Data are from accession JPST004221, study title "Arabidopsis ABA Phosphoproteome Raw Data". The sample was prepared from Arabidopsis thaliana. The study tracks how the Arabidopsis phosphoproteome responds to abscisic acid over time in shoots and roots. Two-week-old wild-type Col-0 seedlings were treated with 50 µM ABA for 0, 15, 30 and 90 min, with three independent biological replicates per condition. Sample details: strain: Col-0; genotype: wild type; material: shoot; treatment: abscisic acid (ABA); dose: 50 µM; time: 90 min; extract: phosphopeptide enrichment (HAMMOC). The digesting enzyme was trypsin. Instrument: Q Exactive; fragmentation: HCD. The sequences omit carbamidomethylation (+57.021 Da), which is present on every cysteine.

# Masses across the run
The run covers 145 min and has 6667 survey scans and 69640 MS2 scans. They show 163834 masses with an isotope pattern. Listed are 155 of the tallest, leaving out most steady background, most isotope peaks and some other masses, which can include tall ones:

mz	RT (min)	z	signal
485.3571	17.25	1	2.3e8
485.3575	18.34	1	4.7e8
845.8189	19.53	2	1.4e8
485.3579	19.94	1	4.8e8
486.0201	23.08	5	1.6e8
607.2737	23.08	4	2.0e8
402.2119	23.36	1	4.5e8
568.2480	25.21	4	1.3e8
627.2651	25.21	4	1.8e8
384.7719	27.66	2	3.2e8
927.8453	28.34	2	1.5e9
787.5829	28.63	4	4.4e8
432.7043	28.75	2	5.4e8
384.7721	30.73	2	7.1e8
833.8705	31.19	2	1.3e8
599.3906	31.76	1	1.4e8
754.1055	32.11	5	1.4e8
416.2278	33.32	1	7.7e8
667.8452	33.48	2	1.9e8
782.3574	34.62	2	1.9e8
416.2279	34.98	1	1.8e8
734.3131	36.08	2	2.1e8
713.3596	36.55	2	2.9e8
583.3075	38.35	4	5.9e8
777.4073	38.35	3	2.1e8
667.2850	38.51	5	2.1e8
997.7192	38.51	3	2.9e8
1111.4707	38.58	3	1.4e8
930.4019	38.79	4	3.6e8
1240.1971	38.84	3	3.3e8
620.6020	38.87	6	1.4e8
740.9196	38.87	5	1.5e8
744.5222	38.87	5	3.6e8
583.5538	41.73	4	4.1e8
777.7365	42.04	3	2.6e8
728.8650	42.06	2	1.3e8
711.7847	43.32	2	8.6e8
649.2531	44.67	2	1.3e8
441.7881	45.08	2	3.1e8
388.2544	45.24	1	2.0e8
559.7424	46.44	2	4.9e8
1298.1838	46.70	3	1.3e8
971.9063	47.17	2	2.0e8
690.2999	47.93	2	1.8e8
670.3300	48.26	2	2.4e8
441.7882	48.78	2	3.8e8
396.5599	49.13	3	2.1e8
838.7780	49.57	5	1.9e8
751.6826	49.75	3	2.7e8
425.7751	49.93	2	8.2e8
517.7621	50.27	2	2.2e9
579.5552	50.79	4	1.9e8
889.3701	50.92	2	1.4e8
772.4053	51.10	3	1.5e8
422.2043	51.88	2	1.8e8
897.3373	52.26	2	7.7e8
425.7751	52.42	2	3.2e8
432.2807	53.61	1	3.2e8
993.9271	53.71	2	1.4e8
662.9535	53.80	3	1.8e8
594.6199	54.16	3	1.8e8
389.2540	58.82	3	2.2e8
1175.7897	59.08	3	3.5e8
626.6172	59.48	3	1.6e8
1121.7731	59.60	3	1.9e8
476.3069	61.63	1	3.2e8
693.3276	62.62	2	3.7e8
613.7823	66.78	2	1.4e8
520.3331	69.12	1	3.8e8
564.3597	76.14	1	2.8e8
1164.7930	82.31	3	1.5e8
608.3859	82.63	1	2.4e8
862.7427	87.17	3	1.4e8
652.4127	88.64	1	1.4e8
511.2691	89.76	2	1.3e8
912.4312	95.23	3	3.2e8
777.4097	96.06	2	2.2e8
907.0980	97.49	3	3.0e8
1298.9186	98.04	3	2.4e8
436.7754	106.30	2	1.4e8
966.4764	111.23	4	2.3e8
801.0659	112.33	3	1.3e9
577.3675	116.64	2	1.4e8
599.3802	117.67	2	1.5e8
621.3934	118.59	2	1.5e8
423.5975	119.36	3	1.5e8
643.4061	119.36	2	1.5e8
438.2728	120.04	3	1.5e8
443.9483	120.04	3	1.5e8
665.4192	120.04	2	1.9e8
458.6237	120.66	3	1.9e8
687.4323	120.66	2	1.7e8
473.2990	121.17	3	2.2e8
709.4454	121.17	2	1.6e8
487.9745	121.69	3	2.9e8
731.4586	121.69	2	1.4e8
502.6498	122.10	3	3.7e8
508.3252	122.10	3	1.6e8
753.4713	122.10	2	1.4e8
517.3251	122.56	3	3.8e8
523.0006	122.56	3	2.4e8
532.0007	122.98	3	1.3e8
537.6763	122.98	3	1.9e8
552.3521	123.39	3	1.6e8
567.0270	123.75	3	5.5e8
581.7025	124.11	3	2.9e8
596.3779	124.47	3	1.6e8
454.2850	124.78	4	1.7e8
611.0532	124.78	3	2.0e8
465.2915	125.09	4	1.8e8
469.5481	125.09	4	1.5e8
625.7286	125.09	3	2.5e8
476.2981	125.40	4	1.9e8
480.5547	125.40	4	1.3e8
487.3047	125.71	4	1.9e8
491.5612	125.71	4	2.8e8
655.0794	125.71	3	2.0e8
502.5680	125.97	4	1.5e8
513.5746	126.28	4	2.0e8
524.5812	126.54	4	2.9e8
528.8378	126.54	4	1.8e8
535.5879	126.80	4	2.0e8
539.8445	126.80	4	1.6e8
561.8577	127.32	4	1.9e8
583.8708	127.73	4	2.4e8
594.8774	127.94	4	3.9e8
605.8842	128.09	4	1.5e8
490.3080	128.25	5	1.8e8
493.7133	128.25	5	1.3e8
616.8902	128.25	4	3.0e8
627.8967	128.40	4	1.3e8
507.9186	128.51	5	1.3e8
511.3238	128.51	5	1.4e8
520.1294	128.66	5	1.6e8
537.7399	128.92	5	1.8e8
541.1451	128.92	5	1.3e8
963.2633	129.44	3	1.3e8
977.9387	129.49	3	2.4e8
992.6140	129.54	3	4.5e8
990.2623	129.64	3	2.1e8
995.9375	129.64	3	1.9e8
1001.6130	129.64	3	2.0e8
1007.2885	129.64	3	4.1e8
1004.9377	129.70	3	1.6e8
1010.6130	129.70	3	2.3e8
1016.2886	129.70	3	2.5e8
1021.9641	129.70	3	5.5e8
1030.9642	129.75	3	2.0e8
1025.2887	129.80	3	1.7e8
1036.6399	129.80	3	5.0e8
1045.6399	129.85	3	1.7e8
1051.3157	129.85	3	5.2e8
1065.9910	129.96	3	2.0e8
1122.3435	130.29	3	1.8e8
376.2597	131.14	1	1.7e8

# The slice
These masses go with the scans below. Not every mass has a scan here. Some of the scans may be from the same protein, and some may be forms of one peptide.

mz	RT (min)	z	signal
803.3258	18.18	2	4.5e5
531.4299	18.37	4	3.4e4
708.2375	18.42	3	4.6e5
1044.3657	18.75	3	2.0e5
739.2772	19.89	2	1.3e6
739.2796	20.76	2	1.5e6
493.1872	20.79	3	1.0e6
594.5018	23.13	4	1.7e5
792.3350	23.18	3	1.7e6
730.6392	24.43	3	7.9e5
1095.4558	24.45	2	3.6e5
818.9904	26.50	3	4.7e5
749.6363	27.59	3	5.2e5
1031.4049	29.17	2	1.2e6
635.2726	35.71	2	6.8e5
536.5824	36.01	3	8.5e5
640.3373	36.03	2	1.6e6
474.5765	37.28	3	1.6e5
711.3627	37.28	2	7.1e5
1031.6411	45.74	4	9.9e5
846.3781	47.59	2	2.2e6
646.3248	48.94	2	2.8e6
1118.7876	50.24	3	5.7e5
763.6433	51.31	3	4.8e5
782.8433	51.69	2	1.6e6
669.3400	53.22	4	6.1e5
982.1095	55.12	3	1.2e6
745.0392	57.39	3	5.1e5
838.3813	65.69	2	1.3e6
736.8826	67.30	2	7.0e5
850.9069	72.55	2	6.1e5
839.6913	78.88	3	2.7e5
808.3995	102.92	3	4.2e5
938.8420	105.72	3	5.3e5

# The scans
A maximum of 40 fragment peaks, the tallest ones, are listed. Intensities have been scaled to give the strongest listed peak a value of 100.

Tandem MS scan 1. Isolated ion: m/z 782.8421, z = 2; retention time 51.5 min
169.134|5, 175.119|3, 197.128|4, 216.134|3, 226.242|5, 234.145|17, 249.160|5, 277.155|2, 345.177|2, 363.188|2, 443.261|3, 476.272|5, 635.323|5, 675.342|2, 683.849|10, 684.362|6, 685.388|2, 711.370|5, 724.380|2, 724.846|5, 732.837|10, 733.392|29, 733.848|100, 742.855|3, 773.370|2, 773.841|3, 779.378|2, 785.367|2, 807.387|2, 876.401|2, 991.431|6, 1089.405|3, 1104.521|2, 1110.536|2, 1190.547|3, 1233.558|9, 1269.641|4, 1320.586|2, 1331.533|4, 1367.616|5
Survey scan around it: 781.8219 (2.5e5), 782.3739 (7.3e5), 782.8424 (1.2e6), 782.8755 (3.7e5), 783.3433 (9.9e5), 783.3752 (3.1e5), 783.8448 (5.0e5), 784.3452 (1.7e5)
Likeliest peptide: YLCDRVS(ph)DLESK, probability 0.99
Fragment ions: precursor-H3PO4^2 at 733.848 | y2 at 234.145 | b10-H3PO4 at 1233.558 | b8-H3PO4 at 991.431 | y4 at 476.272 | a2 at 249.160 | b10 at 1331.533 | y2-H2O at 216.134 | y10-H3PO4 at 1190.547 | b8 at 1089.405 | precursor-H2O^2 at 773.841 | b7-H3PO4 at 876.401 | y3-H2O at 345.177 | b11-H3PO4 at 1320.586 | y3 at 363.188 | b9-H3PO4 at 1104.521 | b6 at 807.387 | b2 at 277.155

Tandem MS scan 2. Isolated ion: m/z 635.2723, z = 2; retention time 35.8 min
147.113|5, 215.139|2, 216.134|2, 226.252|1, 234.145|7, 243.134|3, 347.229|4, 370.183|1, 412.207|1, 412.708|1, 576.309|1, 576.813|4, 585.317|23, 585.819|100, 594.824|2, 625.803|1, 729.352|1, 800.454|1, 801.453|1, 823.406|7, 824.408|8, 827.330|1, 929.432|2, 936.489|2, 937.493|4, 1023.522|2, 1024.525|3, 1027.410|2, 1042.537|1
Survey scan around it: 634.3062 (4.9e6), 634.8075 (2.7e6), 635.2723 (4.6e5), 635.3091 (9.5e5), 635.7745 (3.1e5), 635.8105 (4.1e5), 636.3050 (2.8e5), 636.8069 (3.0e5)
Likeliest peptide: LEAEIEGS(ph)GER, probability 0.60
Fragment ions: b2 at 243.134 | y9-H3PO4 at 929.432 | y9 at 1027.410 | a2 at 215.139 | y7 at 827.330 | y7-H3PO4 at 729.352

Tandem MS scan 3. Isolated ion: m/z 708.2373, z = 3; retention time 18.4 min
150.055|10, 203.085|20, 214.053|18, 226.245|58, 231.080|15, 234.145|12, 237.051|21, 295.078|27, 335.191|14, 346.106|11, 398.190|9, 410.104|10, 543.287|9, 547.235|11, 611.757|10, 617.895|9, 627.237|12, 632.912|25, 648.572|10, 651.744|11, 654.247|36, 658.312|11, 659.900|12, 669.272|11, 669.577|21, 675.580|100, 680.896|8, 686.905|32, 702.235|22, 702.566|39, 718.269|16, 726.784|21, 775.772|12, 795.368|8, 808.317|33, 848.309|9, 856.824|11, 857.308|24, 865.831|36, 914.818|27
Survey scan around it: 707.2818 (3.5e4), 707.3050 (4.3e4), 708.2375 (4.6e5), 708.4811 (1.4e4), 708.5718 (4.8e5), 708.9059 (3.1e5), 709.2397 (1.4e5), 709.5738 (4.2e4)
Likeliest peptide: M(ox)M(ox)DYDDENS(ph)DHDAHTSK, probability 0.99
Fragment ions: precursor-H3PO4^3 at 675.580 | precursor-NH3^3 at 702.566 | y15-H3PO4^2 at 865.831 | y14-H3PO4^2 at 808.317 | precursor-CH4SO^3 at 686.905 | b2 at 295.078 | y15^2 at 914.818 | y14^2 at 857.308 | precursor-H2O^3 at 702.235 | y13-H3PO4^2 at 726.784 | b2-CH4SO at 231.080 | y3 at 335.191 | y2 at 234.145 | y13^2 at 775.772 | y6 at 658.312 | y11-H2O^2 at 651.744 | y12-H3PO4^2 at 669.272 | y10-H3PO4^2 at 547.235 | b3-CH4SO at 346.106 | y11-H3PO4^2 at 611.757 | b3 at 410.104 | y5 at 543.287 | y7^2 at 398.190 | y7 at 795.368

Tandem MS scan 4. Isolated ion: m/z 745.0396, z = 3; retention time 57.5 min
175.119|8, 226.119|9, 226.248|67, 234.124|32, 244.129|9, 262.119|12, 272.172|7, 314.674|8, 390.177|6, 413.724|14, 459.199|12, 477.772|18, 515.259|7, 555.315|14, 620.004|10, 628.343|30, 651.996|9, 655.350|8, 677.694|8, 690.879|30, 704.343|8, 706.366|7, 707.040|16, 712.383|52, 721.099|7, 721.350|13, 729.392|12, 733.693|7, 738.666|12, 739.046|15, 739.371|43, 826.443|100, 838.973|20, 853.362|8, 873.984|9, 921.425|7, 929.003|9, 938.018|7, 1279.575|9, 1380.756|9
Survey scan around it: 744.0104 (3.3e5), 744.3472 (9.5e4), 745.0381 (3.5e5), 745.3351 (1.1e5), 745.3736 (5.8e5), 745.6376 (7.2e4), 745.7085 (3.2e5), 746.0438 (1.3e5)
Likeliest peptide: NFQS(ph)PAKPLTDKPTPELNR, probability 0.99
Fragment ions: y7 at 826.443 | precursor-H3PO4^3 at 712.383 | precursor-NH3^3 at 739.371 | a2 at 234.124 | y12^2 at 690.879 | y5 at 628.343 | y15^2 at 838.973 | y8^2 at 477.772 | y7^2 at 413.724 | int PLTDK at 555.315 | y6 at 729.392 | b4-H3PO4 at 459.199 | b2 at 262.119 | b11 at 1279.575 | int DK at 244.129 | y12 at 1380.756 | b7 at 853.362 | b12^2 at 704.343 | y5^2 at 314.674 | b12-H3PO4^2 at 655.350 | y1 at 175.119 | b3 at 390.177

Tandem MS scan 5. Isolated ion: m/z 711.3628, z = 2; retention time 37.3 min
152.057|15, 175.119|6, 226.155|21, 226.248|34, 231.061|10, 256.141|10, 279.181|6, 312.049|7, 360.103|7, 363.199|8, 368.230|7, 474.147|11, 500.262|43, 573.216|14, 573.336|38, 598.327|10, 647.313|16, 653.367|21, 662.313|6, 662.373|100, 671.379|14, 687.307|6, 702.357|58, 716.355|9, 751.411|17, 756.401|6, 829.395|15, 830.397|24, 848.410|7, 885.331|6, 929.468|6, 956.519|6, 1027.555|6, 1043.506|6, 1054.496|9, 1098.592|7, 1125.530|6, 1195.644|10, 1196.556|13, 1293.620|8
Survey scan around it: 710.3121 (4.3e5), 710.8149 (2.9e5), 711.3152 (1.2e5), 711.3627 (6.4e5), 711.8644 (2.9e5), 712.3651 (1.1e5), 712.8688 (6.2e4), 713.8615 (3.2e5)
Likeliest peptide: KPAASINS(ph)PLSTR, probability 0.98
Fragment ions: precursor-H3PO4^2 at 662.373 | precursor-H2O^2 at 702.357 | y5 at 573.336 | b2 at 226.155 | b8-H3PO4 at 751.411 | y12^2 at 647.313 | y12-H3PO4^2 at 598.327 | y12-H3PO4 at 1195.644 | y9 at 1054.496 | y12 at 1293.620 | y3 at 363.199 | b4 at 368.230 | y11-H3PO4 at 1098.592 | y1 at 175.119 | b3-H2O at 279.181 | y10 at 1125.530 | y10-H3PO4 at 1027.555 | y9-H3PO4 at 956.519 | y7-H3PO4 at 756.401

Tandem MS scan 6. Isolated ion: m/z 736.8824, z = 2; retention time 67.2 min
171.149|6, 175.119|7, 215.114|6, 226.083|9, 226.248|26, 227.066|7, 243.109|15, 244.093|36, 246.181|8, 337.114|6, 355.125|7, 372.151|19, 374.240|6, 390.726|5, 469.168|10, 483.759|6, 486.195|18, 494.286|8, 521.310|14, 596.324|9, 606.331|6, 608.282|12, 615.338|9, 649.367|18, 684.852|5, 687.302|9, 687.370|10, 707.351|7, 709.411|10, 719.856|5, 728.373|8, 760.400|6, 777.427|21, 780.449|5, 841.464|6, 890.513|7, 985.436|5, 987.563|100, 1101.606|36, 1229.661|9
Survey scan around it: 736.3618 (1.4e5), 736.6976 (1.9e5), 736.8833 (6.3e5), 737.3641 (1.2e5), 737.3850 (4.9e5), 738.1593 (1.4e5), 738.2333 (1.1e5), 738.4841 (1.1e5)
Likeliest peptide: DQQNPIQQFQVK, probability 0.99
Fragment ions: y8 at 987.563 | y9 at 1101.606 | b2 at 244.093 | y6 at 777.427 | b3 at 372.151 | b4 at 486.195 | y5 at 649.367 | int QN at 243.109 | y4 at 521.310 | b4-NH3 at 469.168 | y10^2 at 615.338 | b2-H2O at 226.083 | y10 at 1229.661 | y8^2 at 494.286 | precursor-NH3^2 at 728.373 | y2 at 246.181 | b2-NH3 at 227.066 | b3-NH3 at 355.125 | y7 at 890.513 | y3 at 374.240 | y6-NH3 at 760.400 | int QN-CO at 215.114

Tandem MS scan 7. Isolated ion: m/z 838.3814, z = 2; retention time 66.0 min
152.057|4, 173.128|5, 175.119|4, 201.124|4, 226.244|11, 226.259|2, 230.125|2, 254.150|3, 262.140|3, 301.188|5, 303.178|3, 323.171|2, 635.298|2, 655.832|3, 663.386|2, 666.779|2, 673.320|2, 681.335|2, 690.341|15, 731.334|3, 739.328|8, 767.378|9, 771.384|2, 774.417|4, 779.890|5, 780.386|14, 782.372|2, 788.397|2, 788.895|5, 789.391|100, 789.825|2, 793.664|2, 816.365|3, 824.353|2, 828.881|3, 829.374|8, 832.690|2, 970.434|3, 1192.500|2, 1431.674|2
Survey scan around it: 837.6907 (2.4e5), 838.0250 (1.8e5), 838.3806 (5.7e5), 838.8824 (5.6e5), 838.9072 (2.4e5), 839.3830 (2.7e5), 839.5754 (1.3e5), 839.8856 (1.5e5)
Likeliest peptide: TPS(ph)RLAGMFSGTQDK, probability 0.95; else T(ph)PSRLAGMFSGTQDK, probability 0.05
Fragment ions, assuming the first: precursor-H3PO4^2 at 789.391 | y13-H3PO4^2 at 690.341 | precursor-H2O^2 at 829.374 | y13^2 at 739.328 | y2 at 262.140 | y12^2 at 655.832 | y9 at 970.434 | b5 at 635.298 | b14-H3PO4 at 1431.674 | y7 at 782.372

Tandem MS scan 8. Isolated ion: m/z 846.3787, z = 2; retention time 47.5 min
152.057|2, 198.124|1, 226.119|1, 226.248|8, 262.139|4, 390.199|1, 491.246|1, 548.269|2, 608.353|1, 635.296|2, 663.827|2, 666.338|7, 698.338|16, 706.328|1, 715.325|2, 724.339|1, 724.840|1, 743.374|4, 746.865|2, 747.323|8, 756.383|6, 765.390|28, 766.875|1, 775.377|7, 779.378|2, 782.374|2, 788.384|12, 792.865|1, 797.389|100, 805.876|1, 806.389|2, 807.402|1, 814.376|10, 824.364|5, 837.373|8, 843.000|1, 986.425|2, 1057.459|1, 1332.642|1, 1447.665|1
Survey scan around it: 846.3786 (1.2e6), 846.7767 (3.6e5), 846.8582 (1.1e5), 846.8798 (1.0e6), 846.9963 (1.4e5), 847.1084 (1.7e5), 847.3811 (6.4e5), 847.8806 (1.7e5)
Relative to scan 7, the neutral mass is about 15.99 Da heavier. The peaks in common include scan 7's b5, y2 and y7. Shifted by that mass, divided by the ion's charge: scan 7's y9 to 986.425, y12^2 to 663.827, y13^2 to 747.323.
Likeliest peptide: TPS(ph)RLAGM(ox)FSGTQDK, probability 0.99
Fragment ions: precursor-H3PO4^2 at 797.389 | y13-H3PO4^2 at 698.338 | precursor-CH4SO^2 at 814.376 | y13^2 at 747.323 | precursor-H2O^2 at 837.373 | y2 at 262.139 | b5 at 635.296 | y5 at 548.269 | y7 at 782.374 | y13-CH4SO^2 at 715.325 | y12^2 at 663.827 | y9 at 986.425 | y14-H3PO4^2 at 746.865 | b6 at 706.328 | b9 at 1057.459 | b6-H3PO4 at 608.353 | b14-H3PO4^2+i at 724.840 | y3 at 390.199 | b14-H3PO4 at 1447.665 | b13-H3PO4 at 1332.642 | y4 at 491.246 | b14-H3PO4^2 at 724.339

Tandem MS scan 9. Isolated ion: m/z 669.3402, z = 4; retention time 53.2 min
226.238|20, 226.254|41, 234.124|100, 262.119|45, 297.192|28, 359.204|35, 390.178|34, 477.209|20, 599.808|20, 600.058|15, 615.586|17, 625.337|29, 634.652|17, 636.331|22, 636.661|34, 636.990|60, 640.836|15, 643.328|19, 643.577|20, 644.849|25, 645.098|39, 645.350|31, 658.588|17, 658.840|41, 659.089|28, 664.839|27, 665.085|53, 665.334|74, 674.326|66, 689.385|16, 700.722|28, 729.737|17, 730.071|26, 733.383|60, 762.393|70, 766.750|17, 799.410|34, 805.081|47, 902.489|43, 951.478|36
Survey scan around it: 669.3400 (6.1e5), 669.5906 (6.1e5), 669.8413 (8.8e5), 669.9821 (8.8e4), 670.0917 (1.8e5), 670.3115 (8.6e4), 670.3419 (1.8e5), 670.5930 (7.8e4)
Likeliest peptide: NFQSPAKPLTDKPTPELNRT(ph)PSR, probability 0.55; else NFQSPAKPLTDKPT(ph)PELNRTPSR, probability 0.30
Fragment ions, assuming the first: a2 at 234.124 | precursor-NH3^4+i at 665.334 | y20^3 at 762.393 | y11^2 at 674.326 | y19^3 at 733.383 | precursor-NH3^4 at 665.085 | b2 at 262.119 | y16-H3PO4^2 at 902.489 | precursor-H3PO4^4+i at 645.098 | y16^2 at 951.478 | y3 at 359.204 | b3 at 390.178 | precursor-H3PO4^4+2i at 645.350 | y11-H3PO4^2 at 625.337 | int PAK at 297.192 | precursor-H2O^4 at 664.839 | precursor-H3PO4^4 at 644.849 | b4 at 477.209 | y16^3 at 634.652 | y12-H3PO4^2 at 689.385

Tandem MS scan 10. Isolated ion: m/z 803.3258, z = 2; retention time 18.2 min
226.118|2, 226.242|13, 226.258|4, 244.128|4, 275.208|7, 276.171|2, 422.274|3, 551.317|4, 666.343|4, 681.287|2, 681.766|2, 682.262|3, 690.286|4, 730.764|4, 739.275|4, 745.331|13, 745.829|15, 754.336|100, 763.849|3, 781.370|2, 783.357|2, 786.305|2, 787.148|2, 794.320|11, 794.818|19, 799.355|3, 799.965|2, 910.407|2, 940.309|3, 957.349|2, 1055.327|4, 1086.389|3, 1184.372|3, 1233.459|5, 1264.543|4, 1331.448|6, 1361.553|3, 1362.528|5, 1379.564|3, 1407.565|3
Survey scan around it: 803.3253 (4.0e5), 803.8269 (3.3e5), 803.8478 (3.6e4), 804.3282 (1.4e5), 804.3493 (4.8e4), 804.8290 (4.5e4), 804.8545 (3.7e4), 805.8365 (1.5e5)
Likeliest peptide: KDGNNS(ph)EDDEFKK, probability 0.99
Fragment ions: precursor-H3PO4^2 at 754.336 | precursor-NH3^2 at 794.818 | precursor-H2O^2 at 794.320 | y2 at 275.208 | b11 at 1331.448 | b11-H3PO4 at 1233.459 | y11 at 1362.528 | y4 at 551.317 | y5 at 666.343 | y12-H3PO4^2 at 690.286 | y12^2 at 739.275 | y11-H3PO4 at 1264.543 | b9 at 1055.327 | y12-NH3^2 at 730.764 | b2 at 244.128 | y12-H3PO4 at 1379.564 | b12-H3PO4 at 1361.553 | b10-H3PO4 at 1086.389 | y3 at 422.274 | b10 at 1184.372 | y11^2+i at 682.262 | b8 at 940.309 | int FK at 276.171 | y7 at 910.407 | y6 at 781.370 | b2-H2O at 226.118 | b9-H3PO4 at 957.349 | y11^2 at 681.766 | b12-H3PO4^2 at 681.287

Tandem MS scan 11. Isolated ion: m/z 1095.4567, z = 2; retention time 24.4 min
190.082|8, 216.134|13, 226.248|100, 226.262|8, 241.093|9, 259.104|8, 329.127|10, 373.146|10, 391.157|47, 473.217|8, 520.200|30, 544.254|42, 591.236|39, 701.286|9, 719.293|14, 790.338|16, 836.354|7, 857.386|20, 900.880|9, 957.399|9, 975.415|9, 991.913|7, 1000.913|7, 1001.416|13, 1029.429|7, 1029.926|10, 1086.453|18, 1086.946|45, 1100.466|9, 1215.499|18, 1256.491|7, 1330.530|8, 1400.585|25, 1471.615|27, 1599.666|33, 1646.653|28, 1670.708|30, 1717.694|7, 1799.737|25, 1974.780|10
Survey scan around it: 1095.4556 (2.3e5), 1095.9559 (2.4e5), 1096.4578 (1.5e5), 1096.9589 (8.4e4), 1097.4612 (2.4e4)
Likeliest peptide: KSPCAPSEGGEDGGAAQAEGGSGN, probability 0.99
Fragment ions: y5 at 391.157 | precursor-NH3^2 at 1086.946 | b5 at 544.254 | y7 at 591.236 | b17 at 1599.666 | y6 at 520.200 | b18 at 1670.708 | y19 at 1646.653 | b16 at 1471.615 | b15 at 1400.585 | b19 at 1799.737 | b8 at 857.386 | b12 at 1215.499 | precursor-H2O^2 at 1086.453 | y9 at 790.338 | y8 at 719.293 | b2 at 216.134 | b22^2+i at 1001.416 | y22 at 1974.780 | y5-H2O at 373.146 | int PCA at 329.127 | b23^2+i at 1029.926 | y12 at 975.415 | y8-H2O at 701.286 | b21^2 at 957.399 | b11 at 1100.466 | y3-H2O at 259.104 | y2 at 190.082 | b4 at 473.217 | y20 at 1717.694 | b22-H2O^2 at 991.913 | b23^2 at 1029.429 | b22^2 at 1000.913

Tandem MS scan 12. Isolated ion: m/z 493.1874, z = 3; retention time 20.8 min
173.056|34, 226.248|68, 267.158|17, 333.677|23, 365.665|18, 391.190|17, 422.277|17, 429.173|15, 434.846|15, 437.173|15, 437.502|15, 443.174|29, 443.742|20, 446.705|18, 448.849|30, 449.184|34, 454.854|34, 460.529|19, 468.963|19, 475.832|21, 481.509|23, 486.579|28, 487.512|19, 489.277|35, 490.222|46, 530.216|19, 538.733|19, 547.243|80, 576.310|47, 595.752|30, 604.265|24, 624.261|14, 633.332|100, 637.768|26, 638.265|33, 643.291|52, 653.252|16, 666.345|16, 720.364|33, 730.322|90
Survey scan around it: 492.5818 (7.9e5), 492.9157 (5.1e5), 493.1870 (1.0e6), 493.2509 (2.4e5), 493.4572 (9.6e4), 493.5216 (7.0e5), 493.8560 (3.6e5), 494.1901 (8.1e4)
Likeliest peptide: DGNNS(ph)EDDEFKK, probability 0.99
Fragment ions: y9-H3PO4^2 at 547.243 | y8-H3PO4^2 at 490.222 | b2 at 173.056 | y10-H3PO4^2 at 604.265 | y5^2 at 333.677 | precursor-NH3^3 at 487.512 | precursor-H3PO4^3 at 460.529 | y7-H2O^2 at 446.705 | y4-H2O^2 at 267.158 | y6^2 at 391.190 | y3 at 422.277 | y5 at 666.345 | y10^2 at 653.252

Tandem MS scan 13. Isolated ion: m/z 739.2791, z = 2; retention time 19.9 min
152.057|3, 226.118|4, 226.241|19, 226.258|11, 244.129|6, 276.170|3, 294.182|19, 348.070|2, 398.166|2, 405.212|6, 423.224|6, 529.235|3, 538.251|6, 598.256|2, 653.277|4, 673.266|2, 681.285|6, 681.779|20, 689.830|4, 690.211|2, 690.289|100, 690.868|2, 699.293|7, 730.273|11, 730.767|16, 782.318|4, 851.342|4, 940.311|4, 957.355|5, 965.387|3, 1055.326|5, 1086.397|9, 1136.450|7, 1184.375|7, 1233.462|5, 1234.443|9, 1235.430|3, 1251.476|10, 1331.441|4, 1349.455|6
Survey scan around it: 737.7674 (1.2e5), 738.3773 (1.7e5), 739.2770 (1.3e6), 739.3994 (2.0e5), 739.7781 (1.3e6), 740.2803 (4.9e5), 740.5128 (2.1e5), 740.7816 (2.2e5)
Relative to scan 10, this peptide measures about 128.09 Da lighter. The peaks in common include that scan's b2, b8, b9, b10 and b11. Moved by the same mass: that scan's y3 to 294.182 (y2 here), y4 to 423.224 (y3 here), y5 to 538.251 (y4 here), y6 to 653.277 (y5 here), y7 to 782.318 (y6 here).
Likeliest peptide: KDGNNS(ph)EDDEFK, probability 0.99
Fragment ions: precursor-H3PO4^2 at 690.289 | y2 at 294.182 | precursor-NH3^2 at 730.767 | precursor-H2O^2 at 730.273 | y11-H3PO4 at 1251.476 | b10-H3PO4 at 1086.397 | b10 at 1184.375 | y10-H3PO4 at 1136.450 | y4 at 538.251 | b2 at 244.129 | y3-H2O at 405.212 | y11 at 1349.455 | y3 at 423.224 | b11-H3PO4 at 1233.462 | b9 at 1055.326 | b9-H3PO4 at 957.355 | b8 at 940.311 | y6 at 782.318 | b11 at 1331.441 | y5 at 653.277 | b2-H2O at 226.118 | y7-H3PO4 at 851.342 | y8-H3PO4 at 965.387 | b5 at 529.235 | y2-H2O at 276.170 | b4-NH3 at 398.166 | b6-H3PO4 at 598.256

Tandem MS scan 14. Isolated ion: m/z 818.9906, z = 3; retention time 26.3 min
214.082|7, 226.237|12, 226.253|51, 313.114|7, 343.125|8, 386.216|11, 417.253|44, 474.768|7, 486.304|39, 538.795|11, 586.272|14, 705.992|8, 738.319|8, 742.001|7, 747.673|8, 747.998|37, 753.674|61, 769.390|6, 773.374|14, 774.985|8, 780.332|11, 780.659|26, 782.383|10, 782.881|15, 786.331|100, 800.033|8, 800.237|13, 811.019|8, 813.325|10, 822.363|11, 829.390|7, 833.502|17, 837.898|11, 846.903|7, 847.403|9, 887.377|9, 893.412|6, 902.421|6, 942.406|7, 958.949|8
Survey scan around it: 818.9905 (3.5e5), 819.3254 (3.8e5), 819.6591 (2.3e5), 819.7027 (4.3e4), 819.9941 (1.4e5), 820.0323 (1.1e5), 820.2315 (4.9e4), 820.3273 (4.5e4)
Likeliest peptide: S(ph)GSENQEGGS(ph)GNDQDPLHPNKK, probability 0.55; else SGS(ph)ENQEGGS(ph)GNDQDPLHPNKK, probability 0.30
Fragment ions, assuming the first: precursor-H3PO4^3 at 786.331 | y7^2 at 417.253 | y4 at 486.304 | y7 at 833.502 | y15-H3PO4^2 at 773.374 | y9^2 at 538.795 | y16-H3PO4^2 at 837.898 | y15^2 at 822.363 | precursor-NH3^3 at 813.325 | y18-H3PO4^2 at 958.949 | b4-H3PO4 at 343.125 | b3-H3PO4 at 214.082 | y8^2 at 474.768 | y17-NH3^2 at 942.406

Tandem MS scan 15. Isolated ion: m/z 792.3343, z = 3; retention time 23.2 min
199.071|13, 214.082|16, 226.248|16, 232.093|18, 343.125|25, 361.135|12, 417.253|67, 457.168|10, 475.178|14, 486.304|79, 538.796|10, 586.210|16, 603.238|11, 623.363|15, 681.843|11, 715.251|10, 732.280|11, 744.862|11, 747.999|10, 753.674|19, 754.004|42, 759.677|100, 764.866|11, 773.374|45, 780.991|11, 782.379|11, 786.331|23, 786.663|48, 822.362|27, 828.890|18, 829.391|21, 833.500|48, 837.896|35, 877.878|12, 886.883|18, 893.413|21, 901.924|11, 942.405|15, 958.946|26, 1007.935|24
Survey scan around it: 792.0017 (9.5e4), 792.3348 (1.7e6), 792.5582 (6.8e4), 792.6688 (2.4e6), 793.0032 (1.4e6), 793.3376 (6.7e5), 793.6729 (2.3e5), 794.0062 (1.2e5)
Likeliest peptide: SGSENQEGGS(ph)GNDQDPLHPNKK, probability 0.99
Fragment ions: precursor-H3PO4^3 at 759.677 | y4 at 486.304 | y7^2 at 417.253 | precursor-NH3^3 at 786.663 | y7 at 833.500 | y15-H3PO4^2 at 773.374 | y16-H3PO4^2 at 837.896 | y15^2 at 822.362 | y18-H3PO4^2 at 958.946 | b4-H2O at 343.125 | y18^2 at 1007.935 | precursor-H2O^3 at 786.331 | y16^2 at 886.883 | b3 at 232.093 | b6-NH3 at 586.210 | b3-H2O at 214.082 | y17-NH3^2 at 942.405 | y5 at 623.363 | b5 at 475.178 | b4 at 361.135 | y16-H2O^2 at 877.878 | y12^2 at 681.843 | b6 at 603.238 | y17-H3PO4^2 at 901.924 | b7 at 732.280 | y14-H3PO4^2 at 744.862 | y9^2 at 538.796 | b7-NH3 at 715.251 | b5-H2O at 457.168

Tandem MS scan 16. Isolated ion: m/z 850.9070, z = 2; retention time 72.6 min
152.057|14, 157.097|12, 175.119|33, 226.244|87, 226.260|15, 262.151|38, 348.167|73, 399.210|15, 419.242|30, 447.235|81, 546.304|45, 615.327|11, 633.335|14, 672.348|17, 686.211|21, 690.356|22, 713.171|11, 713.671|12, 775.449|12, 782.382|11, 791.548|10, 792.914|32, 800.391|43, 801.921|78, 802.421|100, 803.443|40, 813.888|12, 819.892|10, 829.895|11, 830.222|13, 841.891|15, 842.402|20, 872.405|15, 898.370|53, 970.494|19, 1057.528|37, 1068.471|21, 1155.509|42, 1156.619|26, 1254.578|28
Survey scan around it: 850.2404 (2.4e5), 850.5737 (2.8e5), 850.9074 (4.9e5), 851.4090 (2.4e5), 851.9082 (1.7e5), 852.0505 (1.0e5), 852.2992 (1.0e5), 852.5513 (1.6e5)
Likeliest peptide: (pyro)-QVHVVSGLPAAS(ph)STER, probability 0.35; else (pyro)-QVHVVSGLPAASS(ph)TER, probability 0.35; else (pyro)-QVHVVSGLPAASST(ph)ER, probability 0.20
Fragment ions, assuming the first: precursor-H3PO4^2+i at 802.421 | b4 at 447.235 | precursor-H3PO4^2 at 801.921 | b3 at 348.167 | y8 at 898.370 | b5 at 546.304 | y8-H3PO4 at 800.391 | y11 at 1155.509 | b8 at 803.443 | y11-H3PO4 at 1057.528 | y1 at 175.119 | a4 at 419.242 | y12 at 1254.578 | b7 at 690.356 | y10 at 1068.471 | precursor-NH3^2 at 842.402 | y10-H3PO4 at 970.494 | b7-H2O at 672.348 | precursor-H2O^2 at 841.891 | b6 at 633.335 | a8 at 775.449 | b6-H2O at 615.327

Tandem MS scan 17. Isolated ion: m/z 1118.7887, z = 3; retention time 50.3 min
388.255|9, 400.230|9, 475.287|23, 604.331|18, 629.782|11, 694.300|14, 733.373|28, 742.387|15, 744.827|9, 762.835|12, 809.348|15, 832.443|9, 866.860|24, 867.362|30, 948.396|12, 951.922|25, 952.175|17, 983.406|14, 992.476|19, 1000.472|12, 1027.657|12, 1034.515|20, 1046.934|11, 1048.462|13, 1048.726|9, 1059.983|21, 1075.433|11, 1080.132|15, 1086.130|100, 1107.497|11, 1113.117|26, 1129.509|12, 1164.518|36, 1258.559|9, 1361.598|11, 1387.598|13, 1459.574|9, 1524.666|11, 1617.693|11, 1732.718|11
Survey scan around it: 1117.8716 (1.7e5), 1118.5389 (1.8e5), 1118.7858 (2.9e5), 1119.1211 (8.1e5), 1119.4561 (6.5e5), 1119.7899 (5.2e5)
Likeliest peptide: RKDNVEEEEEETEDYS(ph)QGDCVEESQIK, probability 0.99
Fragment ions: precursor-H3PO4^3 at 1086.130 | y10 at 1164.518 | b14^2+i at 867.362 | y6 at 733.373 | precursor-NH3^3 at 1113.117 | b14^2 at 866.860 | y4 at 475.287 | y8 at 992.476 | y5 at 604.331 | b13^2 at 809.348 | b6 at 742.387 | b11^2 at 694.300 | b11 at 1387.598 | y13-H3PO4^2 at 762.835 | b15^2 at 948.396 | b8 at 1000.472 | b9 at 1129.509 | b14 at 1732.718 | y9 at 1107.497 | b17-H3PO4^2 at 1046.934 | y13-H3PO4 at 1524.666 | y12-H3PO4 at 1361.598 | b10^2 at 629.782 | b18-H3PO4^2 at 1075.433 | b13 at 1617.693 | y3 at 388.255 | y7 at 832.443 | b3 at 400.230 | y12 at 1459.574 | b12^2 at 744.827 | b10 at 1258.559

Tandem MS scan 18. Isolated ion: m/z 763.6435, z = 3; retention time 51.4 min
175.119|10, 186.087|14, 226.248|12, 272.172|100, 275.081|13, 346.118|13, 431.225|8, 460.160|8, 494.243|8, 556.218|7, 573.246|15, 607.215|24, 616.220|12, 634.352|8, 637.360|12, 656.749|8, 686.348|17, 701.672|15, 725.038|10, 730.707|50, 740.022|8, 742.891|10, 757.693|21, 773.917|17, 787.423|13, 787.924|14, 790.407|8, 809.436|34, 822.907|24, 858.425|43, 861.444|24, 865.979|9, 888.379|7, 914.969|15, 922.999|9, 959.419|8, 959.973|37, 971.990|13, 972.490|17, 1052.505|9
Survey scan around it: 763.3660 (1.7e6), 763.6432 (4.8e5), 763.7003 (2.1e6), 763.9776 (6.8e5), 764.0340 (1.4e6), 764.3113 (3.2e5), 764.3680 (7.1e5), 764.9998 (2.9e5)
Likeliest peptide: M(ox)HHDEEDSFSVASS(ph)SATSIR, probability 0.50; else M(ox)HHDEEDSFSVAS(ph)SSATSIR, probability 0.35
Fragment ions, assuming the first: y9-H3PO4 at 861.444 | b10-H2O^2 at 607.215 | b10^2 at 616.220 | y1 at 175.119 | y6 at 634.352 | y9-H3PO4^2 at 431.225 | b11-H2O^2 at 656.749 | y8-H3PO4 at 790.407 | y9 at 959.419 | y8 at 888.379

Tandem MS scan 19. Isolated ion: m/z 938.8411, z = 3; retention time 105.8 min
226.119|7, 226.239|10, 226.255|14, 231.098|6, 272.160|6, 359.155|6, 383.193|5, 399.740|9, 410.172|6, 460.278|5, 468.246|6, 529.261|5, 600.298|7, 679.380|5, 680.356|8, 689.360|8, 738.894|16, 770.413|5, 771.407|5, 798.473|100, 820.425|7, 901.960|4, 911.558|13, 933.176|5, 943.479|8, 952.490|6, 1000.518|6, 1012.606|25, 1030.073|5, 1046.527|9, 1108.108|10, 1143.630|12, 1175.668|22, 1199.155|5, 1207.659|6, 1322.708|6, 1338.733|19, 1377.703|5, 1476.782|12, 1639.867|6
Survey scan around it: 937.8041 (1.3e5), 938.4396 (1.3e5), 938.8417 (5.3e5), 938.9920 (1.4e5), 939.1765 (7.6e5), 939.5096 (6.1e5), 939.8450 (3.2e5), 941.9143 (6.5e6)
Likeliest peptide: AVTEQAGVLAHVSNVYYTIPQIELAK, probability 0.99
Fragment ions: y7 at 798.473 | y9 at 1012.606 | y10 at 1175.668 | y11 at 1338.733 | b15^2 at 738.894 | y8 at 911.558 | b15 at 1476.782 | y21^2 at 1143.630 | y20^2 at 1108.108 | y7^2 at 399.740 | b14^2 at 689.360 | b18-H2O^2 at 943.479 | b14-H2O^2 at 680.356 | b16^2 at 820.425 | b6 at 600.298 | int PQ at 226.119 | y24^2 at 1322.708 | b19-NH3^2 at 1000.518 | int TE at 231.098 | b18^2 at 952.490 | b3 at 272.160 | y22^2 at 1207.659 | int TEQ at 359.155 | int PQIE at 468.246 | b4-H2O at 383.193 | b14 at 1377.703 | y4 at 460.278 | b5 at 529.261 | y18^2 at 1030.073 | y22-NH3^2 at 1199.155 | b17^2 at 901.960

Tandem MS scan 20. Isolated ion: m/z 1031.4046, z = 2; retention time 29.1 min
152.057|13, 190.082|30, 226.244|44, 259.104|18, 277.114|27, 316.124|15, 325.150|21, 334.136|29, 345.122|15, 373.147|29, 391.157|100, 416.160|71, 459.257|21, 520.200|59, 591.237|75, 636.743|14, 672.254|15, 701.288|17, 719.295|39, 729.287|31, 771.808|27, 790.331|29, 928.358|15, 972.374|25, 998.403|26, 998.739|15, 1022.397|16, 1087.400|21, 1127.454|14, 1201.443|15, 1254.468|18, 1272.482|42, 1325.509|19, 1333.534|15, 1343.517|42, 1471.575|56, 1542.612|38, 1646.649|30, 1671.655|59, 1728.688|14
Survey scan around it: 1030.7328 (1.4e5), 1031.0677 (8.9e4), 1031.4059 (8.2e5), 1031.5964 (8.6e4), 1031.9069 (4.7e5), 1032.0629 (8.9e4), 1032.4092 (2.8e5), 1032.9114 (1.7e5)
Compared with scan 11, this peptide measures about 128.10 Da lighter. Shared peaks include scan 11's y2, y5, y6, y7, y8, y9 and y19. Moved by the same mass: that scan's b4 to 345.122 (b3 here), b5 to 416.160 (b4 here), b8 to 729.287 (b7 here), b11 to 972.374 (b10 here), b12 to 1087.400 (b11 here).
Likeliest peptide: SPCAPSEGGEDGGAAQAEGGSGN, probability 0.99
Fragment ions: y5 at 391.157 | y7 at 591.237 | b4 at 416.160 | y6 at 520.200 | b18 at 1671.655 | b16 at 1471.575 | b15 at 1343.517 | b14 at 1272.482 | y8 at 719.295 | b17 at 1542.612 | b7 at 729.287 | y2 at 190.082 | y19 at 1646.649 | y5-H2O at 373.147 | y4 at 334.136 | y9 at 790.331 | y3 at 277.114 | b10 at 972.374 | b11 at 1087.400 | b15-H2O at 1325.509 | y3-H2O at 259.104 | b14-H2O at 1254.468 | y8-H2O at 701.288 | precursor-H2O^2 at 1022.397 | y16 at 1333.534 | y4-H2O at 316.124 | b13 at 1201.443 | b3 at 345.122 | b19 at 1728.688

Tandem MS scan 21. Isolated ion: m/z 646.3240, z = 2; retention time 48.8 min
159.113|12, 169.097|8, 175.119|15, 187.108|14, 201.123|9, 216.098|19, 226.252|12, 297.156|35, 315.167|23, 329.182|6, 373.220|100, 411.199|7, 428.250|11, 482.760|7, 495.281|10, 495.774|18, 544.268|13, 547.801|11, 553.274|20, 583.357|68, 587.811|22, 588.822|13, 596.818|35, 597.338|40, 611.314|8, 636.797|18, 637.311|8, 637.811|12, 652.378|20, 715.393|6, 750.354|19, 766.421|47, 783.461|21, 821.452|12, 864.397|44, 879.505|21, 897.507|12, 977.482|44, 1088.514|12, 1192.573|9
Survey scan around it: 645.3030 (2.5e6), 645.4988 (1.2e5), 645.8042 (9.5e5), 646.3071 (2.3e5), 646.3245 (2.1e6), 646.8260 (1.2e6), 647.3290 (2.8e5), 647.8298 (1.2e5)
Likeliest peptide: VSQLNS(ph)PLPTR, probability 0.99
Fragment ions: y3 at 373.220 | y5 at 583.357 | y7-H3PO4 at 766.421 | y8 at 977.482 | y7 at 864.397 | precursor-H3PO4^2 at 597.338 | b3-H2O at 297.156 | b3 at 315.167 | y8-H3PO4 at 879.505 | y9^2 at 553.274 | y6-H3PO4 at 652.378 | int SQ at 216.098 | y6 at 750.354 | y1 at 175.119 | b2 at 187.108 | y9-H2O^2 at 544.268 | b8-H3PO4 at 821.452 | precursor-NH3^2 at 637.811 | y9-NH3 at 1088.514 | a2 at 159.113 | b4 at 428.250 | y10-H3PO4^2 at 547.801 | y10 at 1192.573 | b6-H3PO4 at 611.314 | b2-H2O at 169.097 | int SQL at 329.182

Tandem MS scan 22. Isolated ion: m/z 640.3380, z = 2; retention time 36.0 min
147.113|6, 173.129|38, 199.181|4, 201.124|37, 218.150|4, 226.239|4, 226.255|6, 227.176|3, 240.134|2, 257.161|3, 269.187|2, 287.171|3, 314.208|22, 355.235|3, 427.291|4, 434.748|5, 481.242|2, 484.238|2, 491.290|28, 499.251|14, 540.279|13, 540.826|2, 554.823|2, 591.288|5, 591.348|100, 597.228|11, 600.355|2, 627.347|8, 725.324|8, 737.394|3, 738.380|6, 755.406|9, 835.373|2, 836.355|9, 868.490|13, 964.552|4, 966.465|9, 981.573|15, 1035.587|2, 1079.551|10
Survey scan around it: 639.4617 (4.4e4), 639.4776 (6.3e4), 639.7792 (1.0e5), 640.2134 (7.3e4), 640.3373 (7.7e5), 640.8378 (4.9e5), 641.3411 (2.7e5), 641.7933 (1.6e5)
Likeliest peptide: TVLLQKPDS(ph)AK, probability 0.99
Fragment ions: precursor-H3PO4^2 at 591.348 | a2 at 173.129 | b2 at 201.124 | y9-H3PO4^2 at 491.290 | b3 at 314.208 | y9-H3PO4 at 981.573 | y5-H3PO4 at 499.251 | y8-H3PO4 at 868.490 | y9^2 at 540.279 | y5 at 597.228 | y9 at 1079.551 | y7-NH3 at 836.355 | y7-H3PO4 at 755.406 | y8 at 966.465 | y6-H3PO4 at 627.347 | y6 at 725.324 | y1 at 147.113 | y8-H3PO4^2 at 434.748 | b4 at 427.291 | y2 at 218.150 | b9-H3PO4 at 964.552 | int LL-CO at 199.181 | y3-H3PO4 at 287.171 | int LL at 227.176 | int LLQ at 355.235 | int QK at 257.161 | y7-H2O at 835.373 | y10-H3PO4^2 at 540.826 | b10-H3PO4 at 1035.587

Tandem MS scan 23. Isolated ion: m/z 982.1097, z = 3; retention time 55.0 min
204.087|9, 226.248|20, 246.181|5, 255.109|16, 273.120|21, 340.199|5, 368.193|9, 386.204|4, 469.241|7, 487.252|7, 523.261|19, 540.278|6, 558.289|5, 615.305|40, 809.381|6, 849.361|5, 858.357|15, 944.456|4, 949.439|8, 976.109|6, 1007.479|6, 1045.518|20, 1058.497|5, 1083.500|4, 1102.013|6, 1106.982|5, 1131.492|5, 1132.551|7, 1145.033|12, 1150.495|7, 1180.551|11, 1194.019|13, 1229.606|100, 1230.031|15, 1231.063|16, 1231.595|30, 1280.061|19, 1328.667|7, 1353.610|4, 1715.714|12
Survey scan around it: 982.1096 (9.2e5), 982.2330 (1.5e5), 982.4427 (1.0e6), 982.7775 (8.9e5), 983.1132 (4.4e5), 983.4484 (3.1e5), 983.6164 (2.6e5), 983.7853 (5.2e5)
Likeliest peptide: ANSLTASSTGS(ph)SDDNKVPSPSTNEAAEVK, probability 0.65; else ANSLTASSTGSS(ph)DDNKVPSPSTNEAAEVK, probability 0.15; else ANSLTASST(ph)GSSDDNKVPSPSTNEAAEVK, probability 0.05
Fragment ions, assuming the first: y12 at 1229.606 | y12^2 at 615.305 | b3 at 273.120 | y10 at 1045.518 | y10^2 at 523.261 | y25^2 at 1280.061 | b3-H2O at 255.109 | y25-H3PO4^2 at 1231.063 | b17^2 at 858.357 | y23^2 at 1194.019 | y23-H3PO4^2 at 1145.033 | b17 at 1715.714 | y24-H3PO4^2 at 1180.551 | b4-H2O at 368.193 | b5-H2O at 469.241 | b5 at 487.252 | y11 at 1132.551 | y13 at 1328.667 | y22^2 at 1150.495 | b6-H2O at 540.278 | precursor-H2O^3 at 976.109 | y20-H3PO4^2 at 1007.479 | y2 at 246.181 | b17-H2O^2 at 849.361 | b6 at 558.289 | y21^2 at 1106.982 | b4 at 386.204 | y18^2 at 944.456

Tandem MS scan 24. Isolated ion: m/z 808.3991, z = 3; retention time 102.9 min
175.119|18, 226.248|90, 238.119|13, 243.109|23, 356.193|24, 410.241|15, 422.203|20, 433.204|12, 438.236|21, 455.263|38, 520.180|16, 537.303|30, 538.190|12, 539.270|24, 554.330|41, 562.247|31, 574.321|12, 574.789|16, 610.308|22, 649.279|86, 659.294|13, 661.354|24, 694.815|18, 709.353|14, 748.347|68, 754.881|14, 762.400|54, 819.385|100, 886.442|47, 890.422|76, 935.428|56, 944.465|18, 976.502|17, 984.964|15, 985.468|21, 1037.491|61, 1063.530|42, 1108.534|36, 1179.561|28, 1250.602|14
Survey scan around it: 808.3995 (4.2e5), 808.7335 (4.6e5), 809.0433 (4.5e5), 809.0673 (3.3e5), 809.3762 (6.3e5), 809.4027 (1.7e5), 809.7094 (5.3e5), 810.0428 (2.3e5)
Likeliest peptide: AGNLVVPNLS(ph)SEVSDVTSSSGPVK, probability 0.45; else AGNLVVPNLSS(ph)EVSDVTSSSGPVK, probability 0.45
Fragment ions, assuming the first: y18^2 at 935.428 | y8 at 762.400 | y18-H3PO4^2 at 886.442 | y11 at 1063.530 | b6 at 554.330 | b5 at 455.263 | b6-NH3 at 537.303 | b4 at 356.193 | y7 at 661.354 | b3 at 243.109 | b5-NH3 at 438.236 | y19^2+i at 985.468 | y10 at 976.502 | y19^2 at 984.964 | int VVPN at 410.241 | y6 at 574.321

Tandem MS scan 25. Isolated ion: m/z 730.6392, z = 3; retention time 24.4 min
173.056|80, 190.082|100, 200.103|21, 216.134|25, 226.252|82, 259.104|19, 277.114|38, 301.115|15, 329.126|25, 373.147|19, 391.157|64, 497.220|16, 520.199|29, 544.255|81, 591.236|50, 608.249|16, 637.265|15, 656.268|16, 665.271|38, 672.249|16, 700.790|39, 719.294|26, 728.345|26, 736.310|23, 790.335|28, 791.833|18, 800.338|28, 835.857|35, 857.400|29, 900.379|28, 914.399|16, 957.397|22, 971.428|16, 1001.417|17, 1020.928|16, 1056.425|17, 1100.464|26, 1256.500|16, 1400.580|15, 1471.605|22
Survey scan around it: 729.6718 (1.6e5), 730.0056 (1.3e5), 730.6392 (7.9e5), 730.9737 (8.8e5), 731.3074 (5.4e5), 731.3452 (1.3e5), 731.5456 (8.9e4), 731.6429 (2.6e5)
Same neutral mass as scan 11, in a different charge state and at about the same time. Recurring here: that scan's b16, b21^2, y2, y5, y6, y7, y8 and y9.
Likeliest peptide: KSPCAPSEGGEDGGAAQAEGGSGN, probability 0.99
Fragment ions: y2 at 190.082 | b5 at 544.255 | y2-NH3 at 173.056 | y5 at 391.157 | y7 at 591.236 | b15^2 at 700.790 | y3 at 277.114 | b14^2 at 665.271 | b18^2 at 835.857 | y6 at 520.199 | b17^2 at 800.338 | y9 at 790.335 | b19^2 at 900.379 | b7 at 728.345 | b11 at 1100.464 | y8 at 719.294 | b2 at 216.134 | int PCA at 329.126 | b16^2 at 736.310 | b21^2 at 957.397 | b16 at 1471.605 | int AQ at 200.103 | y5-H2O at 373.147 | y3-H2O at 259.104 | b17-NH3^2 at 791.833 | b12^2 at 608.249 | b14-H2O^2 at 656.268 | b10 at 971.428 | b9 at 914.399 | int DGGA at 301.115 | b15 at 1400.580

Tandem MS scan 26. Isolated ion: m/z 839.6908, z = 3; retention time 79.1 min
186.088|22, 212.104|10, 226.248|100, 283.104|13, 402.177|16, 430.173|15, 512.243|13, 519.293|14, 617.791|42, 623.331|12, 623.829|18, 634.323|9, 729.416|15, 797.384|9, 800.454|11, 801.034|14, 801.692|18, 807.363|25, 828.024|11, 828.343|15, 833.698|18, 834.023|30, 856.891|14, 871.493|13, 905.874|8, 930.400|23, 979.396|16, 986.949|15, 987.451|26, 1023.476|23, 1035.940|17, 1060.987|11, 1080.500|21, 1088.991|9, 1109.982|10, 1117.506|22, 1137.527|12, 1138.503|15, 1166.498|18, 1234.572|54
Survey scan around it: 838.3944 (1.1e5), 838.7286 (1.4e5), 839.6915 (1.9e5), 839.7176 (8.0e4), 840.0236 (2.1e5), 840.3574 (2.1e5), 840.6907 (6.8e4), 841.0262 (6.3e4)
Likeliest peptide: unknown

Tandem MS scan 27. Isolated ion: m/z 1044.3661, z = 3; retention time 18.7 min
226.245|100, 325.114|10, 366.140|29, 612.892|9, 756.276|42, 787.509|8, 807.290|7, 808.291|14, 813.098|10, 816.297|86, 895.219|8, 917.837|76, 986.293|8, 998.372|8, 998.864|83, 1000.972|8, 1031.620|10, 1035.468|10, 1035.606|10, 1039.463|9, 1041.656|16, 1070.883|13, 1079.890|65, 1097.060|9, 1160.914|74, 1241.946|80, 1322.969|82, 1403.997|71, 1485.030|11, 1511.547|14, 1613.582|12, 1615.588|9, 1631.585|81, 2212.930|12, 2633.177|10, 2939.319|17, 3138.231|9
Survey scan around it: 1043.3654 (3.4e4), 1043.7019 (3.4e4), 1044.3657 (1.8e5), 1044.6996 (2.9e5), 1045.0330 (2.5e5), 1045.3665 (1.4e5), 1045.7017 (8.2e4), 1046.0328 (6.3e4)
Likeliest peptide: unidentified

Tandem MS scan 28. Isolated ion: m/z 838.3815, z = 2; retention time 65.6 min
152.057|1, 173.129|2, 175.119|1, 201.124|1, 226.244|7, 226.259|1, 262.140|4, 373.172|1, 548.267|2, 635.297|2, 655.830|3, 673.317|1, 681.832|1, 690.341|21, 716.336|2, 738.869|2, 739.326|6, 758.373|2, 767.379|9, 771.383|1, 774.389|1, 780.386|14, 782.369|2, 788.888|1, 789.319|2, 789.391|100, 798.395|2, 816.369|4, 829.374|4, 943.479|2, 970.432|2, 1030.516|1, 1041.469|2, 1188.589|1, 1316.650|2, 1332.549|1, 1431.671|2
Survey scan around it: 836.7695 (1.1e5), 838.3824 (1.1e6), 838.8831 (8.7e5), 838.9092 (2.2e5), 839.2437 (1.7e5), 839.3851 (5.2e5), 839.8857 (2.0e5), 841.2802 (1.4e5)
The same precursor as scan 7 and at about the same time. The peaks in common include scan 7's b5, y2, y7, y9, y12^2 and y13^2.
Likeliest peptide: TPS(ph)RLAGMFSGTQDK, probability 0.99
Fragment ions: precursor-H3PO4^2 at 789.391 | y13-H3PO4^2 at 690.341 | y13^2 at 739.326 | precursor-H2O^2 at 829.374 | y2 at 262.140 | y12^2 at 655.830 | b5 at 635.297 | y9 at 970.432 | b14-H3PO4 at 1431.671 | y7 at 782.369 | b9 at 1041.469 | y14-H3PO4^2 at 738.869 | b14-H3PO4^2 at 716.336 | b13-H3PO4 at 1316.650 | b9-H3PO4 at 943.479 | y5 at 548.267 | y3-NH3 at 373.172 | b12-H3PO4 at 1188.589 | b10-H3PO4 at 1030.516

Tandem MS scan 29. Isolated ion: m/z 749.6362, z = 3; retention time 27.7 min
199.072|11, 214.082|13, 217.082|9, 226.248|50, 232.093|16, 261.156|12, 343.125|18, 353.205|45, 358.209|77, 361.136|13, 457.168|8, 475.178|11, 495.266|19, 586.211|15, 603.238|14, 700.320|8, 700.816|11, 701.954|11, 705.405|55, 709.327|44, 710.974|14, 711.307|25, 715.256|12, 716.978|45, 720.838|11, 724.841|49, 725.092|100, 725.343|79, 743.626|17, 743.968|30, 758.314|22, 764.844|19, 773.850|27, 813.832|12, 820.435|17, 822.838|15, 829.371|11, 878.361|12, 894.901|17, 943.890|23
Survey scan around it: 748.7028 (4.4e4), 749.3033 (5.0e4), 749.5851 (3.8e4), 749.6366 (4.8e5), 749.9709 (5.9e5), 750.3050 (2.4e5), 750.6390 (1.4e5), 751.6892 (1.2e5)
Compared with scan 15, this peptide measures about 128.09 Da lighter. The peaks in common include that scan's b3, b4, b5 and b6. Moved by the same mass, divided by the ion's charge: scan 15's y4 to 358.209 (y3 here), y5 to 495.266 (y4 here), y7 to 705.405 (y6 here), y7^2 to 353.205 (y6^2 here), y15^2 to 758.314 (y14^2 here).
Likeliest peptide: SGSENQEGGS(ph)GNDQDPLHPNK, probability 0.99
Fragment ions: y3 at 358.209 | y6 at 705.405 | y6^2 at 353.205 | precursor-H3PO4^3 at 716.978 | y14-H3PO4^2 at 709.327 | precursor-NH3^3 at 743.968 | y15-H3PO4^2 at 773.850 | y17^2 at 943.890 | y14^2 at 758.314 | y4 at 495.266 | b4-H2O at 343.125 | y17-H3PO4^2 at 894.901 | precursor-H2O^3 at 743.626 | y7 at 820.435 | b3 at 232.093 | b6-NH3 at 586.211 | y15^2 at 822.838 | b6 at 603.238 | b3-H2O at 214.082 | b4 at 361.136 | y15-H2O^2 at 813.832 | b7-NH3 at 715.256 | y16-NH3^2 at 878.361 | y2 at 261.156 | b5 at 475.178 | int SE-H2O at 199.072 | int SE at 217.082 | b5-H2O at 457.168

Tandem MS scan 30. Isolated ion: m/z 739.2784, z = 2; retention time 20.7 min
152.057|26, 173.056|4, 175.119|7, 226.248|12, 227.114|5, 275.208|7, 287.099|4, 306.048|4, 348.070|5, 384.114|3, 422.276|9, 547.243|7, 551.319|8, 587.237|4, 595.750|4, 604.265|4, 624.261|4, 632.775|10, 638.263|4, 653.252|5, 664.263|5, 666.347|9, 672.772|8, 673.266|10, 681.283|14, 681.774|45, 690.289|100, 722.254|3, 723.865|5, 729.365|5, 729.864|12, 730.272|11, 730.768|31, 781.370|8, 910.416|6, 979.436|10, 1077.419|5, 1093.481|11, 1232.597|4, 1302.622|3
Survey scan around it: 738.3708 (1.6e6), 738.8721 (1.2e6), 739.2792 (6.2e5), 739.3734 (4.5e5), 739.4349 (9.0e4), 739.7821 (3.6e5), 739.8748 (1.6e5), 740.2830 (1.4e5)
The same neutral mass as scan 12, in a different charge state and at about the same time. Shared peaks include scan 12's b2, y3, y5 and y10^2.
Likeliest peptide: DGNNS(ph)EDDEFKK, probability 0.99
Fragment ions: precursor-H3PO4^2 at 690.289 | precursor-NH3^2 at 730.768 | y9-H3PO4 at 1093.481 | precursor-H2O^2 at 730.272 | y8-H3PO4 at 979.436 | y11-H3PO4^2 at 632.775 | y3 at 422.276 | y5 at 666.347 | y6 at 781.370 | y4 at 551.319 | y2 at 275.208 | y9-H3PO4^2 at 547.243 | y7 at 910.416 | y10^2 at 653.252 | y8 at 1077.419 | b3 at 287.099 | y10-H3PO4^2 at 604.265 | b2 at 173.056 | b4-NH3 at 384.114

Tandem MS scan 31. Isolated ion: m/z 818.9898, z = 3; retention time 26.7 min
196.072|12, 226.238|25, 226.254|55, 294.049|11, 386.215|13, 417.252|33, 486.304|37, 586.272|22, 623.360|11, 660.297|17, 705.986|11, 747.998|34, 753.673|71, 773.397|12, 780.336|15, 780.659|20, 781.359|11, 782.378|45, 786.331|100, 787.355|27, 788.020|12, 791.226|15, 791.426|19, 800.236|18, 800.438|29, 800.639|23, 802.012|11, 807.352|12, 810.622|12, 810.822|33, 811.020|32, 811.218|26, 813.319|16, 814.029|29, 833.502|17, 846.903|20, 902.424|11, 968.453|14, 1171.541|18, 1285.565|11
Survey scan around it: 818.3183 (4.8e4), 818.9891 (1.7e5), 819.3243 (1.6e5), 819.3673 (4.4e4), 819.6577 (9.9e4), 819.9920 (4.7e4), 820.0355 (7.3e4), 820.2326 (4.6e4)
Compared with scan 15, this peptide measures about 79.97 Da heavier. Shared peaks include that scan's y4, y5, y7 and y7^2.
Likeliest peptide: S(ph)GS(ph)ENQEGGSGNDQDPLHPNKK, probability 0.90
Fragment ions: precursor-H3PO4^3 at 786.331 | y15^2 at 782.378 | y4 at 486.304 | y7^2 at 417.252 | y16^2 at 846.903 | y7 at 833.502 | precursor-NH3^3 at 813.319 | b3-H3PO4 at 294.049 | y5 at 623.360 | y17-NH3^2 at 902.424

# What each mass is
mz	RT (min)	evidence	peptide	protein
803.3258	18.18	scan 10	KDGNNS(ph)EDDEFKK	Uncharacterized protein (A0A178VBF3)
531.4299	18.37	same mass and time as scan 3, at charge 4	M(ox)M(ox)DYDDENS(ph)DHDAHTSK	WIP2
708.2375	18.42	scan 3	M(ox)M(ox)DYDDENS(ph)DHDAHTSK	WIP2
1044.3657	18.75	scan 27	unknown	-
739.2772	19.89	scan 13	KDGNNS(ph)EDDEFK	Uncharacterized protein (A0A178VBF3)
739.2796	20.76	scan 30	DGNNS(ph)EDDEFKK	Uncharacterized protein (A0A178VBF3)
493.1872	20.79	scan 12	DGNNS(ph)EDDEFKK	Uncharacterized protein (A0A178VBF3)
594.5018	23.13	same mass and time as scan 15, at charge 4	SGSENQEGGS(ph)GNDQDPLHPNKK	HDG2
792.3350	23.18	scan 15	SGSENQEGGS(ph)GNDQDPLHPNKK	HDG2
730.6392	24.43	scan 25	KSPCAPSEGGEDGGAAQAEGGSGN	MHJ24.11
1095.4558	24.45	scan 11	KSPCAPSEGGEDGGAAQAEGGSGN	MHJ24.11
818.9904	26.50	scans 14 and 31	S(ph)GS(ph)ENQEGGSGNDQDPLHPNKK	HDG2
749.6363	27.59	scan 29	SGSENQEGGS(ph)GNDQDPLHPNK	HDG2
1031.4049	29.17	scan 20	SPCAPSEGGEDGGAAQAEGGSGN	MHJ24.11
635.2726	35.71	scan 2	LEAEIEGS(ph)GER (uncertain)	BAG7, if the peptide is right
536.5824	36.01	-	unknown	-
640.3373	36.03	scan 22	TVLLQKPDS(ph)AK	Uncharacterized protein (A0A178UFW7)
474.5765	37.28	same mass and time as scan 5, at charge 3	KPAASINS(ph)PLSTR	Uncharacterized protein (A0A178UFW7)
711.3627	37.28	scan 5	KPAASINS(ph)PLSTR	Uncharacterized protein (A0A178UFW7)
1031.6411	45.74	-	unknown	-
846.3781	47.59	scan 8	TPS(ph)RLAGM(ox)FSGTQDK	WLIN2A
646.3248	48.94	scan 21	VSQLNS(ph)PLPTR	WDL2
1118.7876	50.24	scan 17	RKDNVEEEEEETEDYS(ph)QGDCVEESQIK	WIP2
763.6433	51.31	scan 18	M(ox)HHDEEDSFSVASS(ph)SATSIR (only a guess)	WDL2, if the peptide is right
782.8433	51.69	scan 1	YLCDRVS(ph)DLESK	BAG7
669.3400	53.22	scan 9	NFQSPAKPLTDKPTPELNRT(ph)PSR (site uncertain)	WLIN2A
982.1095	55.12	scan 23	ANSLTASSTGS(ph)SDDNKVPSPSTNEAAEVK (site uncertain)	WDL2
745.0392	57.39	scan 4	NFQS(ph)PAKPLTDKPTPELNR	WLIN2A
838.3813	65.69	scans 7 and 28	TPS(ph)RLAGMFSGTQDK	WLIN2A
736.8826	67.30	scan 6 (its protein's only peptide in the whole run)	DQQNPIQQFQVK	HP30-1 (or a close relative) (rests on one peptide)
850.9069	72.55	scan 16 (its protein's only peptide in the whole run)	(pyro)-QVHVVSGLPAAS(ph)STER (site uncertain)	PYL4 (rests on one peptide)
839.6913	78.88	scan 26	unknown	-
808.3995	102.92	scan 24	AGNLVVPNLS(ph)SEVSDVTSSSGPVK (site uncertain)	RPN13
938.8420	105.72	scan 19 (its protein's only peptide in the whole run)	AVTEQAGVLAHVSNVYYTIPQIELAK	WIN1 (rests on one peptide)

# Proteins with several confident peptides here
- Scans 3 and 17: 2 peptides of WPP domain-interacting protein 2 (WIP2, Q9FH18). These scans cover residues 220-263 of its 509 residues.
- Scans 4, 7, 8, 9 and 28: 3 peptides of LIM domain-containing protein WLIM2a (WLIN2A, O04193). These scans cover residues 75-108 of its 200 residues.
- Scans 5 and 22: 2 peptides of Uncharacterized protein (AXX17_At5g05610, A0A178UFW7). These scans cover residues 522-532 and 542-554 of its 663 residues.
- Scans 10, 12, 13 and 30: 3 peptides of Uncharacterized protein (AXX17_At3g31880, A0A178VBF3). These scans cover residues 174-186 of its 312 residues.
- Scans 11, 20 and 25: 2 peptides of AT5G64130 protein (MHJ24.11, A8MS32). These scans cover residues 117-140 of its 140 residues.
- Scans 14, 15, 29 and 31: 2 peptides of Homeobox-leucine zipper protein HDG2 (HDG2, Q94C37). These scans cover residues 44-65 of its 721 residues.
- Scans 21 and 23: 2 peptides of Protein WVD2-like 2 (WDL2, Q9ASW8). These scans cover residues 14-42 and 117-127 of its 338 residues. Scan 18 may belong here too.